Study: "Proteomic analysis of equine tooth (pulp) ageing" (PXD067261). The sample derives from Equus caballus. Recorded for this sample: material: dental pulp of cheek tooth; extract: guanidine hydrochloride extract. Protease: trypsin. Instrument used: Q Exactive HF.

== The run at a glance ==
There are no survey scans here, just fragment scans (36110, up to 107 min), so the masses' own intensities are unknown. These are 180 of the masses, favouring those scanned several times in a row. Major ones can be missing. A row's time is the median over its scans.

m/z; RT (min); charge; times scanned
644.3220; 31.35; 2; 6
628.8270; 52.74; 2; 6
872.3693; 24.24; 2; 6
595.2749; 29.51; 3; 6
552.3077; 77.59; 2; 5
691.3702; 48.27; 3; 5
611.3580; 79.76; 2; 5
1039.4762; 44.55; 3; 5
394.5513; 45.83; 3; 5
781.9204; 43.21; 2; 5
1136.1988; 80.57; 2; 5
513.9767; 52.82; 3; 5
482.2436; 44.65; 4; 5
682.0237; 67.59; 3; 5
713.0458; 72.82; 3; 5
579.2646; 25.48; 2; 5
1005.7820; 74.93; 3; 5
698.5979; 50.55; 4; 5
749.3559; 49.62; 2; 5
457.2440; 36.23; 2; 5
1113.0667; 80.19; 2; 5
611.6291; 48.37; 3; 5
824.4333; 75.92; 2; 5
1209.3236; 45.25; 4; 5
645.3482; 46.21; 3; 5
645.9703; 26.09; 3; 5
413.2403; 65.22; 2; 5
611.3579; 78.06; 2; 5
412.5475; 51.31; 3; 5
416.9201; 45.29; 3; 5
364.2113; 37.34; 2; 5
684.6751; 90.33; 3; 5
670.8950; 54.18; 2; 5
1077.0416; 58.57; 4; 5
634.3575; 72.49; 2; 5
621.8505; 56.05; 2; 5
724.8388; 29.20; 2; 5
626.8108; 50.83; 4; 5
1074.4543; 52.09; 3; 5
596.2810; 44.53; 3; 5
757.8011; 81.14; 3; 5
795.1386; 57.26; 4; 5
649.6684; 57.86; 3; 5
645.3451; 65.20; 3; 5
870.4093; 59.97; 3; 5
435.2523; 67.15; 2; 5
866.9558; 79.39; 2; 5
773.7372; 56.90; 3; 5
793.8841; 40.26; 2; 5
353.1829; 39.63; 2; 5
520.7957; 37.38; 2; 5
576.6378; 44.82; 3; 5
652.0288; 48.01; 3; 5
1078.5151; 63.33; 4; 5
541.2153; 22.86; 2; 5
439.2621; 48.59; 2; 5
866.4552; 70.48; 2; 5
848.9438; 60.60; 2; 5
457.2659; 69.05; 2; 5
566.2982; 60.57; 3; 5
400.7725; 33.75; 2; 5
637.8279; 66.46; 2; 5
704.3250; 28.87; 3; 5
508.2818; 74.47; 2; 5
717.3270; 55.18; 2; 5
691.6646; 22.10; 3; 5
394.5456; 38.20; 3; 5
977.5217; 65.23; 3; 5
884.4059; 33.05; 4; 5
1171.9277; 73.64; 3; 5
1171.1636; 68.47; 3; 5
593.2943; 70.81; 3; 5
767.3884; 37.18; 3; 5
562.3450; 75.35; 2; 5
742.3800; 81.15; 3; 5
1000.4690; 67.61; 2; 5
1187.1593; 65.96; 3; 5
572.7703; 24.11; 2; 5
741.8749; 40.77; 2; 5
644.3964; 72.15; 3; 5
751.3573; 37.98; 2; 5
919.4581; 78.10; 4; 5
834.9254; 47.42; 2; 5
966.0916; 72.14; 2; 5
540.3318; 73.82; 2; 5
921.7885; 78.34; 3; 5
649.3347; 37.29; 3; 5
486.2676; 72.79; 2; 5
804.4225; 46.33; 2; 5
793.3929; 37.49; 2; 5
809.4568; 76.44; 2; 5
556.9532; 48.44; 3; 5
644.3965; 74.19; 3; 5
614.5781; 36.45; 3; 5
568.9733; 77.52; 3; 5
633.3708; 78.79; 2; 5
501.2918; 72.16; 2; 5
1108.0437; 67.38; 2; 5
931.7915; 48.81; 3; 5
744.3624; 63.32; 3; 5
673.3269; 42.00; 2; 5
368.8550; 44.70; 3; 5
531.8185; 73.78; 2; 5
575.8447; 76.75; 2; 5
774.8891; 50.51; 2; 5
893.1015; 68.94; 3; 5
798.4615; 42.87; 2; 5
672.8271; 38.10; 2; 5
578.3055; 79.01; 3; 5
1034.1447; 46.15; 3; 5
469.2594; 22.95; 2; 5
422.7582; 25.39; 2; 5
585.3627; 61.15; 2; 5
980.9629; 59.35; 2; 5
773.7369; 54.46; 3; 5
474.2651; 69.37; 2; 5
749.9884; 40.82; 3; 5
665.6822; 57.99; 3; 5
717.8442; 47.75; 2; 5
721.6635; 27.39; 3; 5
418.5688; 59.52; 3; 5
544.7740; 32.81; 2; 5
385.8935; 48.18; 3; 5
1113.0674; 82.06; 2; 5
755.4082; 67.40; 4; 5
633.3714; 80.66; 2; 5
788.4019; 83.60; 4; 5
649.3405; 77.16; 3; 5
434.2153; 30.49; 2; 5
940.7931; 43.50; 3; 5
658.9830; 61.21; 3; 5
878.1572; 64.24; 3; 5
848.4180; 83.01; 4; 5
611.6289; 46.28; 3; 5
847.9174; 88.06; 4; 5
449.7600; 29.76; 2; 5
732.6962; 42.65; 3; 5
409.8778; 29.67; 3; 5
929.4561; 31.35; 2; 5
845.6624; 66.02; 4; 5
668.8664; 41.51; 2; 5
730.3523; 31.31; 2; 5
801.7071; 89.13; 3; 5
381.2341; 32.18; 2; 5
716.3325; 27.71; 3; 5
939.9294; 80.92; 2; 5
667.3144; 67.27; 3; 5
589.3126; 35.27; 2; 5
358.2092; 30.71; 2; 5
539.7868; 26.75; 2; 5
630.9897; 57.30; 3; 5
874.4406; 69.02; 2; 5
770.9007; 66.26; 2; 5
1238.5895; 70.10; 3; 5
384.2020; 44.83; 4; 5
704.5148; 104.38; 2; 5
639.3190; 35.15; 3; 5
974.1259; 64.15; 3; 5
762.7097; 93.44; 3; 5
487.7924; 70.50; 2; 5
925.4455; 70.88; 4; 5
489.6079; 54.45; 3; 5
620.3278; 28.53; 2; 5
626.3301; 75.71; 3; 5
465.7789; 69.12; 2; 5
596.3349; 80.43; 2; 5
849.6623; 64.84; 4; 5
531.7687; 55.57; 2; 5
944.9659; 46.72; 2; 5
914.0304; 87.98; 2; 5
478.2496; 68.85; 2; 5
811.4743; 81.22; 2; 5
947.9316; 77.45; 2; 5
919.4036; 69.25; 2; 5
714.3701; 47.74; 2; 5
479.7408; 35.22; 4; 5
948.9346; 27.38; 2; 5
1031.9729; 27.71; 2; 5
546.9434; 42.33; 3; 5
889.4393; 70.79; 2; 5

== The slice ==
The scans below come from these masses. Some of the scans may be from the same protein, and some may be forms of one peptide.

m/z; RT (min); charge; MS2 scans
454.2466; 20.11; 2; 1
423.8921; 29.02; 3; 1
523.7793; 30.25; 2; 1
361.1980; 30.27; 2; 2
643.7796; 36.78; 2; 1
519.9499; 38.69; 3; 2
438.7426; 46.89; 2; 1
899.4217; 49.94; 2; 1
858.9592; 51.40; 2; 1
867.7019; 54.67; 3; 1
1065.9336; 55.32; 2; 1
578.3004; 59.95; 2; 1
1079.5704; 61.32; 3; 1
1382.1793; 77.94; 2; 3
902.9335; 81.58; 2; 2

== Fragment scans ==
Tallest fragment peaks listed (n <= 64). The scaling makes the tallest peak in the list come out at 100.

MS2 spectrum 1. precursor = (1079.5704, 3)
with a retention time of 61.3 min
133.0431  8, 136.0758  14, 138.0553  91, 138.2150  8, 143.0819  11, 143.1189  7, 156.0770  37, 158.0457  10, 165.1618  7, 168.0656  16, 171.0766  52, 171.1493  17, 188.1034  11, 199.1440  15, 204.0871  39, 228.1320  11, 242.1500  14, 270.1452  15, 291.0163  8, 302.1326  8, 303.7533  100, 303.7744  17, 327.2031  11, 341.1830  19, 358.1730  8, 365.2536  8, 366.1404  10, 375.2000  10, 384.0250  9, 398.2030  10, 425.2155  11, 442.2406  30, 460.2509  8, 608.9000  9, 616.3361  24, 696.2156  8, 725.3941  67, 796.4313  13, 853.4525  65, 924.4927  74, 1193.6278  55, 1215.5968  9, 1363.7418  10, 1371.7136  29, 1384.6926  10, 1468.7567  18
Likeliest peptide: VVQC(cam)SDLGLDKVPKDLPPDTTLLDLQNNK via the M+1 peak
Probability: 0.90
Peak identities:
  133.0431 imm. C(cam)
  171.1493 a(2)
  188.1034 y(3)++
  199.1440 b(2)
  327.2031 b(3)
  341.1830 int. PKD
  358.1730 y(3)-NH3
  375.2000 y(3)
  616.3361 y(5)
  924.4927 b(17)-NH3++
  1215.5968 b(11)
  1371.7136 y(12)
  1468.7567 y(13)

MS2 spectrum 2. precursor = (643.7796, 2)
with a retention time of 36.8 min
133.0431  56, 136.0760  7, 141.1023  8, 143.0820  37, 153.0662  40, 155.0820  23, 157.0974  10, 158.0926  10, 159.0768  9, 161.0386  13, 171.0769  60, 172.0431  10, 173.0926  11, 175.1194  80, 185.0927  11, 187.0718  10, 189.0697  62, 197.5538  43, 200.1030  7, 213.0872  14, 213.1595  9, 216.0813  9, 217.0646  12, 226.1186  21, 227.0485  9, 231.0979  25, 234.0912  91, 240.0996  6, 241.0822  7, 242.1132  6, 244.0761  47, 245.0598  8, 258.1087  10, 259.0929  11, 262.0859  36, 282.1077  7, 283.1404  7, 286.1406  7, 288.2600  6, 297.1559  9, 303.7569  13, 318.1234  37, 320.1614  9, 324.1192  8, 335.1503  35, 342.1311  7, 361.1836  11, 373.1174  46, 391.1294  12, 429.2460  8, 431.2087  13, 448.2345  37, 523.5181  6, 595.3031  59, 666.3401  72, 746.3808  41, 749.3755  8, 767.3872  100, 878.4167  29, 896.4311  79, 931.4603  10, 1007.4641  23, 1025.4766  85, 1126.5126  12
Likeliest peptide: C(cam)TEETAFIC(cam)R
Probability: 0.99
Peak identities:
  133.0431 a(1)
  155.0820 int. TA-H2O
  158.0926 y(1)-NH3
  173.0926 int. TA
  175.1194 y(1)
  213.0872 int. TE-H2O
  231.0979 int. TE
  234.0912 a(2)
  241.0822 int. EE-H2O
  244.0761 b(2)-H2O
  259.0929 int. EE
  262.0859 b(2)
  318.1234 y(2)-NH3
  320.1614 int. TAF
  335.1503 y(2)
  373.1174 b(3)-H2O
  391.1294 b(3)
  431.2087 y(3)-NH3
  448.2345 y(3)
  595.3031 y(4)
  666.3401 y(5)
  749.3755 y(6)-H2O
  767.3872 y(6)
  878.4167 y(7)-H2O
  896.4311 y(7)
  1007.4641 y(8)-H2O
  1025.4766 y(8)
  1126.5126 y(9)

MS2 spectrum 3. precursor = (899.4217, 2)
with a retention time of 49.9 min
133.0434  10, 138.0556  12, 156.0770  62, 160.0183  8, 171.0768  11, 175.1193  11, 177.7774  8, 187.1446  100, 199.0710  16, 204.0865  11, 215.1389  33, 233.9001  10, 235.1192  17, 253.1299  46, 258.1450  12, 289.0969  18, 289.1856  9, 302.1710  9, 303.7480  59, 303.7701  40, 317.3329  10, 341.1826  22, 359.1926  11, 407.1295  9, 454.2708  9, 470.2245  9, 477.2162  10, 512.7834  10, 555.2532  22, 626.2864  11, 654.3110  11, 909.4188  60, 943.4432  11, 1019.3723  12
Likeliest peptide: TISGLEC(cam)QPWASQSPH
Probability: 0.99
Peak identities:
  133.0434 imm. C(cam)
  156.0770 y(1)
  187.1446 a(2)
  215.1389 b(2)
  235.1192 y(2)-H2O
  253.1299 y(2)
  258.1450 int. ISG
  289.0969 int. C(cam)Q
  302.1710 b(3)
  341.1826 b(4)-H2O
  359.1926 b(4)
  454.2708 b(5)-H2O
  555.2532 y(5)
  626.2864 y(6)
  909.4188 y(8)

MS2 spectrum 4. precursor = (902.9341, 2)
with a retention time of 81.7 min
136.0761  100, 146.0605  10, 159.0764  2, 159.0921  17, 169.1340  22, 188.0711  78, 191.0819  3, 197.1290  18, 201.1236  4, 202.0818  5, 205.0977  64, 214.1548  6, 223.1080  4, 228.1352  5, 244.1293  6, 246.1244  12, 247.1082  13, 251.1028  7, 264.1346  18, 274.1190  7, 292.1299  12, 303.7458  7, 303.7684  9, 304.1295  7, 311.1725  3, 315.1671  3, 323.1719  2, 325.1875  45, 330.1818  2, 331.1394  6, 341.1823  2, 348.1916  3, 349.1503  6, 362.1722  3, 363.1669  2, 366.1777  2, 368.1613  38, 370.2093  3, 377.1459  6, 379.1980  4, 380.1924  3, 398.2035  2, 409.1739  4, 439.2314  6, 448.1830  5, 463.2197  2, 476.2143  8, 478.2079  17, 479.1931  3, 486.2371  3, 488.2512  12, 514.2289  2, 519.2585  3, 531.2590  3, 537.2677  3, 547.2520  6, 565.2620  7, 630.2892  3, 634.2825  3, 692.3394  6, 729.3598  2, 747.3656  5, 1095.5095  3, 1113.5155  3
Likeliest peptide: ASYSGVSLFSNPVQYW
Probability: 0.90
Peak identities:
  136.0761 imm. Y
  159.0764 b(2)
  159.0921 imm. W
  169.1340 int. PV-CO
  197.1290 int. PV
  201.1236 int. SL
  202.0818 int. SN
  205.0977 y(1)
  223.1080 int. SY-CO
  228.1352 int. VQ
  244.1293 int. SGV
  251.1028 int. SY
  264.1346 int. QY-CO
  292.1299 int. QY
  304.1295 b(3)-H2O
  311.1725 int. NPV
  325.1875 int. PVQ
  330.1818 int. SLF-H2O
  331.1394 int. FSN-H2O
  348.1916 int. SLF
  349.1503 int. FSN
  368.1613 y(2)
  398.2035 int. SNPV
  409.1739 b(4)
  439.2314 int. NPVQ
  448.1830 b(5)-H2O
  478.2079 y(3)-H2O
  479.1931 y(3)-NH3
  488.2512 int. PVQY
  537.2677 a(6)
  547.2520 b(6)-H2O
  565.2620 b(6)
  634.2825 b(7)-H2O
  692.3394 y(5)
  747.3656 b(8)-H2O
  1095.5095 b(11)-H2O
  1113.5155 b(11)

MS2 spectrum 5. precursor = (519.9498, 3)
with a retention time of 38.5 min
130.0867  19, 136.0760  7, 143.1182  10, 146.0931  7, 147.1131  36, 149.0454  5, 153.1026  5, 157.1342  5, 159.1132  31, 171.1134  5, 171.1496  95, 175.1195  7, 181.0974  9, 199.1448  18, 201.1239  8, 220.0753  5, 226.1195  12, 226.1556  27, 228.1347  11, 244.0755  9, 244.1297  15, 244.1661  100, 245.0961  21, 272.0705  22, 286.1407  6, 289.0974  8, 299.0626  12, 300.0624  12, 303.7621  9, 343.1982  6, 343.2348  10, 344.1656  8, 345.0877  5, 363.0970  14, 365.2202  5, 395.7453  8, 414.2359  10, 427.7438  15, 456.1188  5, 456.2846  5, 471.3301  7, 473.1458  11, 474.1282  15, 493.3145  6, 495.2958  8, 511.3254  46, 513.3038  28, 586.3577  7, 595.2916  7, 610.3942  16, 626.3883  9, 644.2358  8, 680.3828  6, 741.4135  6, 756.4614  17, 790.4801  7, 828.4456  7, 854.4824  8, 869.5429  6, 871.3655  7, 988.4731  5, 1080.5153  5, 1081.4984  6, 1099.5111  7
Likeliest peptide: VVQC(cam)SDLGLDKVPK
Probability: 0.99
Peak identities:
  130.0867 y(1)-NH3
  147.1131 y(1)
  171.1496 a(2)
  199.1448 b(2)
  226.1556 y(2)-H2O
  244.1661 y(2)
  286.1407 int. DLG
  343.1982 int. DKV
  343.2348 y(3)
  345.0877 int. C(cam)SD-H2O
  363.0970 int. C(cam)SD
  414.2359 int. GLDK
  456.2846 int. LDKV
  471.3301 y(4)
  586.3577 y(5)
  756.4614 y(7)
  869.5429 y(8)

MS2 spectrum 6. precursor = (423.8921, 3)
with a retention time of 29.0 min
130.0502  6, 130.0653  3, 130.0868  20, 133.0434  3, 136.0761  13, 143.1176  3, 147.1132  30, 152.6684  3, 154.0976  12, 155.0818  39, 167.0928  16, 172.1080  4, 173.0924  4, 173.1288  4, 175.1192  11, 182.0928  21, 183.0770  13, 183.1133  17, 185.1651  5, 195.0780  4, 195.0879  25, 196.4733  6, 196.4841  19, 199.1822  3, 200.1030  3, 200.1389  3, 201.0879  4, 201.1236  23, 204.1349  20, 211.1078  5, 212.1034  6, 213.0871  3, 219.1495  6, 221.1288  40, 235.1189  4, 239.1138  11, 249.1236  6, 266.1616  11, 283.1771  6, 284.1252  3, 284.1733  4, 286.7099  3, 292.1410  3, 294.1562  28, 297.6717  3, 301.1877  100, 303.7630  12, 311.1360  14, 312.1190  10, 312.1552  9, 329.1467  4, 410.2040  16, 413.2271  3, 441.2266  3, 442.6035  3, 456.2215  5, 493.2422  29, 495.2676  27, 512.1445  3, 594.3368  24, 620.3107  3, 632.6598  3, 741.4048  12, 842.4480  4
Likeliest peptide: QAEVTFVGHPGK
Probability: 0.99
Peak identities:
  130.0868 y(1)-NH3
  147.1132 y(1)
  155.0818 int. PG
  167.0928 int. GH-CO
  172.1080 a(2)
  173.0924 int. AE-CO
  173.1288 int. VT-CO
  182.0928 b(2)-H2O
  183.0770 b(2)-NH3
  183.1133 int. VT-H2O
  195.0879 int. GH
  200.1030 b(2)
  201.0879 int. AE
  201.1236 int. VT
  204.1349 y(2)
  221.1288 int. TF-CO
  235.1189 int. HP
  249.1236 int. TF
  283.1771 y(3)-H2O
  292.1410 int. GHP
  294.1562 int. VGH
  297.6717 y(6)++
  301.1877 y(3)
  311.1360 b(3)-H2O
  312.1190 b(3)-NH3
  329.1467 b(3)
  410.2040 b(4)-H2O
  441.2266 int. FVGH
  495.2676 y(5)
  594.3368 y(6)
  741.4048 y(7)
  842.4480 y(8)

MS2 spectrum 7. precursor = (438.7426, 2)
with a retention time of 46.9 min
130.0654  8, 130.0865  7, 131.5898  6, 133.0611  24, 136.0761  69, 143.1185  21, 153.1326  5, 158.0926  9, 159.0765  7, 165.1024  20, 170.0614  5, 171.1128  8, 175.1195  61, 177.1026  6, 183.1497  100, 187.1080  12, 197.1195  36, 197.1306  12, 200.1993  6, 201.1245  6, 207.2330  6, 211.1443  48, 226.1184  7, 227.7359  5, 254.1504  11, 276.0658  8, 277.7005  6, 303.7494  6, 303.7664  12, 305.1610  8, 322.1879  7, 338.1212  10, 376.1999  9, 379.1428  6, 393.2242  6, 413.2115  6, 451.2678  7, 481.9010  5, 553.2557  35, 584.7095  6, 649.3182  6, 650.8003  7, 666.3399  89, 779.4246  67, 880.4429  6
Likeliest peptide: IPIC(cam)AFR
Probability: 0.90
Runners-up: PIIC(cam)AFR (0.05)
These differ by one swap of neighbours.
Peak identities under the best match:
  158.0926 y(1)-NH3
  175.1195 y(1)
  183.1497 a(2)
  211.1443 b(2)
  305.1610 y(2)-NH3
  322.1879 y(2)
  376.1999 y(3)-NH3
  379.1428 int. C(cam)AF
  393.2242 y(3)
  553.2557 y(4)
  649.3182 y(5)-NH3
  666.3399 y(5)

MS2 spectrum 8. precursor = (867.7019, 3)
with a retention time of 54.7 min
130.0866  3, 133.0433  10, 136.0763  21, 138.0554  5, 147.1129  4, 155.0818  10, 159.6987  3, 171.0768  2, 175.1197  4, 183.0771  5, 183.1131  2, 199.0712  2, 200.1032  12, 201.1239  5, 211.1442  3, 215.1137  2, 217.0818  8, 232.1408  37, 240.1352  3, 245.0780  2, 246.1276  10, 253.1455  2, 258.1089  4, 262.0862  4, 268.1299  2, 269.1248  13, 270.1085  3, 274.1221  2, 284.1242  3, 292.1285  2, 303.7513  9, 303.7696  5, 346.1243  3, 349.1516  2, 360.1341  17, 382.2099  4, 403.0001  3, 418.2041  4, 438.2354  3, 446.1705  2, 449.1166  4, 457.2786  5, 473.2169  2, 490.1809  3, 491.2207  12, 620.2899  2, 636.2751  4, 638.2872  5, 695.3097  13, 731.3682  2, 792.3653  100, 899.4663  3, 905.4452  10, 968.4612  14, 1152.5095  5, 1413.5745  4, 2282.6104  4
Likeliest peptide: AQC(cam)IYTGGSSYTC(cam)SC(cam)LPGFSGDGR
Probability: 0.99
Peak identities:
  133.0433 imm. C(cam)
  136.0763 imm. Y
  155.0818 int. PG
  175.1197 y(1)
  183.0771 b(2)-NH3
  200.1032 b(2)
  211.1442 int. LP
  215.1137 y(2)-NH3
  232.1408 y(2)
  246.1276 int. C(cam)I-CO
  262.0862 int. TC(cam)
  274.1221 int. C(cam)I
  292.1285 int. GFS
  349.1516 int. GFSG
  360.1341 b(3)
  473.2169 b(4)
  491.2207 y(5)
  636.2751 b(5)
  638.2872 y(6)
  695.3097 y(7)
  792.3653 y(8)
  905.4452 y(9)
  1152.5095 y(11)
  1413.5745 y(13)

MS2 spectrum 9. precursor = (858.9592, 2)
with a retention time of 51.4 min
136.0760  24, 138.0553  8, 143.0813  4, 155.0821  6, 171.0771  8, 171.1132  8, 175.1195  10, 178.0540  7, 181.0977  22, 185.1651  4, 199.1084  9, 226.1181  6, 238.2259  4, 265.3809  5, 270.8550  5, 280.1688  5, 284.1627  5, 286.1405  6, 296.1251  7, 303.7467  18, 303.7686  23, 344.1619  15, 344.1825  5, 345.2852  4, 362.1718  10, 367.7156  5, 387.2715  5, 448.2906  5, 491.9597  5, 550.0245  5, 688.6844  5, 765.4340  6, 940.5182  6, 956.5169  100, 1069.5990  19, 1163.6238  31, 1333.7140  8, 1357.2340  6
Likeliest peptide: VADPTYLPTQQDVLR via the M+1 peak
Probability: 0.99
Peak identities:
  136.0760 imm. Y
  171.1132 b(2)
  175.1195 y(1)
  181.0977 int. PT-H2O
  199.1084 int. PT
  286.1405 b(3)
  344.1619 int. PTY-H2O
  362.1718 int. PTY
  387.2715 y(3)
  956.5169 y(8)
  1069.5990 y(9)
  1333.7140 y(11)

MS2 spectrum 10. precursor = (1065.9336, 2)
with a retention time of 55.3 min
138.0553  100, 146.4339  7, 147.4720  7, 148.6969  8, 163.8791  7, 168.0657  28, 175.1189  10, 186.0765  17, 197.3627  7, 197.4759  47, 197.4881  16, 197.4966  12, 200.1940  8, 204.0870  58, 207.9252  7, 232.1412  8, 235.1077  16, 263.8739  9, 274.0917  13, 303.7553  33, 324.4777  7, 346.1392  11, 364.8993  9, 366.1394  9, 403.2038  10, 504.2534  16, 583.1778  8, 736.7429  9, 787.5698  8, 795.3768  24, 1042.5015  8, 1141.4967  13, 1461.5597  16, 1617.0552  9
Likeliest peptide: DFTTGFC(cam)C(cam)SC(cam)VAGYTGNGR via the M+1 peak
Probability: 0.90
Peak identities:
  175.1189 y(1)
  232.1412 y(2)
  235.1077 a(2)
  346.1392 b(3)-H2O
  403.2038 y(4)
  504.2534 y(5)
  795.3768 y(8)
  1141.4967 y(11)
  1461.5597 y(13)

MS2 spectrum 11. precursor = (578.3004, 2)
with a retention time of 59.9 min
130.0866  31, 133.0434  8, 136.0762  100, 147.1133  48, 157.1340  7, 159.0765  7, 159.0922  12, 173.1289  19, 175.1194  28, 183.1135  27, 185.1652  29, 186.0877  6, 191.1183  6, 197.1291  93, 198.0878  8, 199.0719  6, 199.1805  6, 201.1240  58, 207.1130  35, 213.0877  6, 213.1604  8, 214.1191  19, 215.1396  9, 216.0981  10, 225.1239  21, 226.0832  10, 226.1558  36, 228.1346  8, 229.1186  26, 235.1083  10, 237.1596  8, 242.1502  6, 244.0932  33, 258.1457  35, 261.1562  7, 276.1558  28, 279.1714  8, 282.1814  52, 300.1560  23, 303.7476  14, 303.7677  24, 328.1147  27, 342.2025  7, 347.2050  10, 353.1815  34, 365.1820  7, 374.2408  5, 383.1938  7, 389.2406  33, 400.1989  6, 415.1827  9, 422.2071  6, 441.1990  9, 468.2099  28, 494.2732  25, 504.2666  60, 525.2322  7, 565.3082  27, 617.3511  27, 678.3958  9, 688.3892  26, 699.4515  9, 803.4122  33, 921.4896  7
Likeliest peptide: (pyro)-QIQDAIDLEK
Probability: 0.99
Peak identities:
  130.0866 y(1)-NH3
  147.1133 y(1)
  197.1291 a(2)
  207.1130 b(2)-H2O
  225.1239 b(2)
  258.1457 y(2)-H2O
  276.1558 y(2)
  300.1560 int. DAI
  342.2025 int. IDL
  353.1815 b(3)
  389.2406 y(3)
  415.1827 int. DAID
  468.2099 b(4)
  504.2666 y(4)
  617.3511 y(5)
  688.3892 y(6)
  803.4122 y(7)

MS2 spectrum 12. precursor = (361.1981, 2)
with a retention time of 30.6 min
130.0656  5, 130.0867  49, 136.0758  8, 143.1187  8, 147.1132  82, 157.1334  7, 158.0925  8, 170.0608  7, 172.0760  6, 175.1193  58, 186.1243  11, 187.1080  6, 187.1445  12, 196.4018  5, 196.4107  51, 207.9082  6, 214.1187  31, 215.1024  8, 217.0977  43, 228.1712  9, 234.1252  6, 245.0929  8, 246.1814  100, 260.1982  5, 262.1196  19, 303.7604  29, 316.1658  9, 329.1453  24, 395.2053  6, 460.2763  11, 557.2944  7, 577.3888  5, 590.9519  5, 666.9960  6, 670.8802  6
Likeliest peptide: FGGAELK
Probability: 0.85
Peak identities:
  130.0867 y(1)-NH3
  147.1132 y(1)
  234.1252 a(3)
  260.1982 y(2)
  262.1196 b(3)
  460.2763 y(4)
  557.2944 y(6)-NH3

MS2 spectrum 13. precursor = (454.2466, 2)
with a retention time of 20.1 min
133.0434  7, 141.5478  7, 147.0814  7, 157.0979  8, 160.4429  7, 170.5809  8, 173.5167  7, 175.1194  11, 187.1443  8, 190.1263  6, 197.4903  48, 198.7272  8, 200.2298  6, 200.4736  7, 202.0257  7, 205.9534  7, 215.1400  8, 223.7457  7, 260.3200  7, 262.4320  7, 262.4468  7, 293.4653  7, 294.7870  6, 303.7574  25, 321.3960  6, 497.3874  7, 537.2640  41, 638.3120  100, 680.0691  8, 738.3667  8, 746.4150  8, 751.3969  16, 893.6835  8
Likeliest peptide: GVITSSSTR
Probability: 0.99
Peak identities:
  157.0979 b(2)
  175.1194 y(1)
  187.1443 int. IT-CO
  215.1400 int. IT
  537.2640 y(5)
  638.3120 y(6)
  751.3969 y(7)

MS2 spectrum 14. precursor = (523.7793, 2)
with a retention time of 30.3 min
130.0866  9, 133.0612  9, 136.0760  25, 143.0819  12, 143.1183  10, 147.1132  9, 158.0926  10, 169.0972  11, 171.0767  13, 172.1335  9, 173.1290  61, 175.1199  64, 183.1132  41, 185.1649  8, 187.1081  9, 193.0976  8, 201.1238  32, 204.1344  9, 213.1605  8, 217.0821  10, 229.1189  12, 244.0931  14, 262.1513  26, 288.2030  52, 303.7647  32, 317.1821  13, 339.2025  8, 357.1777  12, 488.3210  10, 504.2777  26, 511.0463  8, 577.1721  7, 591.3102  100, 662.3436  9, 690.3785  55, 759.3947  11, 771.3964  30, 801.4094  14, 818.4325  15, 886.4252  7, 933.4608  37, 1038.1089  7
Likeliest peptide: LDQVSSEIR
Probability: 0.99
Peak identities:
  158.0926 y(1)-NH3
  169.0972 int. VS-H2O
  175.1199 y(1)
  187.1081 int. VS
  201.1238 a(2)
  217.0821 int. SE
  229.1189 b(2)
  244.0931 int. DQ
  288.2030 y(2)
  357.1777 b(3)
  504.2777 y(4)
  591.3102 y(5)
  690.3785 y(6)
  801.4094 y(7)-NH3
  818.4325 y(7)
  933.4608 y(8)

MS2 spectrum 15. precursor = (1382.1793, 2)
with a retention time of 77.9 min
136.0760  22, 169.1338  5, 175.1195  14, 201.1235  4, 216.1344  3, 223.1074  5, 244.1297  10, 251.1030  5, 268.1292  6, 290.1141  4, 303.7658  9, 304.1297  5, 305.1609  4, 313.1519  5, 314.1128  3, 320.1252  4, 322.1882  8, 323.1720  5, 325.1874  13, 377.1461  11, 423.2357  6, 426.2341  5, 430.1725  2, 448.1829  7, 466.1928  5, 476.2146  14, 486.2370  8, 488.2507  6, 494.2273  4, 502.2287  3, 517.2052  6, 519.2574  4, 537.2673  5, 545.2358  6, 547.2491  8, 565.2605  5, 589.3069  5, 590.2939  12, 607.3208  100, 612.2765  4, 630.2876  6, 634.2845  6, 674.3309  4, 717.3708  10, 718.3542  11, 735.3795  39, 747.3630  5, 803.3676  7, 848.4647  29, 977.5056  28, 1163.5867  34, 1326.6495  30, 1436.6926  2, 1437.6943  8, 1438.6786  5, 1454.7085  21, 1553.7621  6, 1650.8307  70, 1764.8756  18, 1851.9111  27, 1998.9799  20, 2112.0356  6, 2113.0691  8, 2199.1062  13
Against scan 4, the neutral mass is about 958.49 Da heavier. Shared peaks include that scan's b(6). Shifted by that mass: scan 4's y(1) to 1163.5867 (y(9) here), y(2) to 1326.6495 (y(10) here), y(5) to 1650.8307 (y(13) here).
Likeliest peptide: ASYSGVSLFSNPVQYWEIQPSTFR
Probability: 0.99
Peak identities:
  136.0760 imm. Y
  175.1195 y(1)
  201.1235 int. SL
  223.1074 int. SY-CO
  244.1297 int. SGV
  251.1030 int. SY
  304.1297 b(3)-H2O
  305.1609 y(2)-NH3
  313.1519 int. QPS
  322.1882 y(2)
  325.1874 int. PVQ
  423.2357 y(3)
  426.2341 int. IQPS
  448.1829 b(5)-H2O
  466.1928 b(5)
  488.2507 int. PVQY
  537.2673 a(6)
  547.2491 b(6)-H2O
  565.2605 b(6)
  589.3069 y(5)-H2O
  590.2939 y(5)-NH3
  607.3208 y(5)
  634.2845 b(7)-H2O
  674.3309 int. PVQYW
  717.3708 y(6)-H2O
  718.3542 y(6)-NH3
  735.3795 y(6)
  747.3630 b(8)-H2O
  848.4647 y(7)
  977.5056 y(8)
  1163.5867 y(9)
  1326.6495 y(10)
  1436.6926 y(11)-H2O
  1437.6943 b(14)
  1454.7085 y(11)
  1650.8307 y(13)
  1764.8756 y(14)
  1851.9111 y(15)
  1998.9799 y(16)
  2199.1062 y(18)

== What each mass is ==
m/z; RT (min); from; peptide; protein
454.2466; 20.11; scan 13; GVITSSSTR; NID1
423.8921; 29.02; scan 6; QAEVTFVGHPGK; NID1
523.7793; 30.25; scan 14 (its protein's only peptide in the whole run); LDQVSSEIR; HSD17B12 (rests on one peptide)
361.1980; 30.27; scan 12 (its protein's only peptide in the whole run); FGGAELK; CNGA3 (rests on one peptide)
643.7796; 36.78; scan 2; C(cam)TEETAFIC(cam)R; PLG
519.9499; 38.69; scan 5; VVQC(cam)SDLGLDKVPK; DCN
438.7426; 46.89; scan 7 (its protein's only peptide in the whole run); IPIC(cam)AFR; LBHD1 (rests on one peptide)
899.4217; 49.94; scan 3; TISGLEC(cam)QPWASQSPH; PLG
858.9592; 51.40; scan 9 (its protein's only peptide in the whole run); VADPTYLPTQQDVLR via the M+1 peak; GNAQ (rests on one peptide)
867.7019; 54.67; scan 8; AQC(cam)IYTGGSSYTC(cam)SC(cam)LPGFSGDGR; NID1
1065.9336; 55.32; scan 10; DFTTGFC(cam)C(cam)SC(cam)VAGYTGNGR via the M+1 peak; NID1
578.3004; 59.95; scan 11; (pyro)-QIQDAIDLEK; ATP5PB
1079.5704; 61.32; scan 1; VVQC(cam)SDLGLDKVPKDLPPDTTLLDLQNNK via the M+1 peak; DCN
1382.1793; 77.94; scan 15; ASYSGVSLFSNPVQYWEIQPSTFR; DCN
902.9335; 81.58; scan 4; ASYSGVSLFSNPVQYW; DCN

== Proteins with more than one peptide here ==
- Scans 1, 4, 5 and 15: 4 peptides of Decorin (DCN, O46542). These scans cover residues 65-93 and 323-346 of its 360 residues.
- Scans 2 and 3: 2 peptides of Plasminogen (PLG, A0A9L0SQ87). These scans cover residues 120-129 and 267-282 of its 878 residues.
- Scans 6, 8, 10 and 13: 4 peptides of Nidogen-1 (NID1, F6XH19). These scans cover residues 424-442, 538-549, 598-606 and 794-817 of its 1266 residues.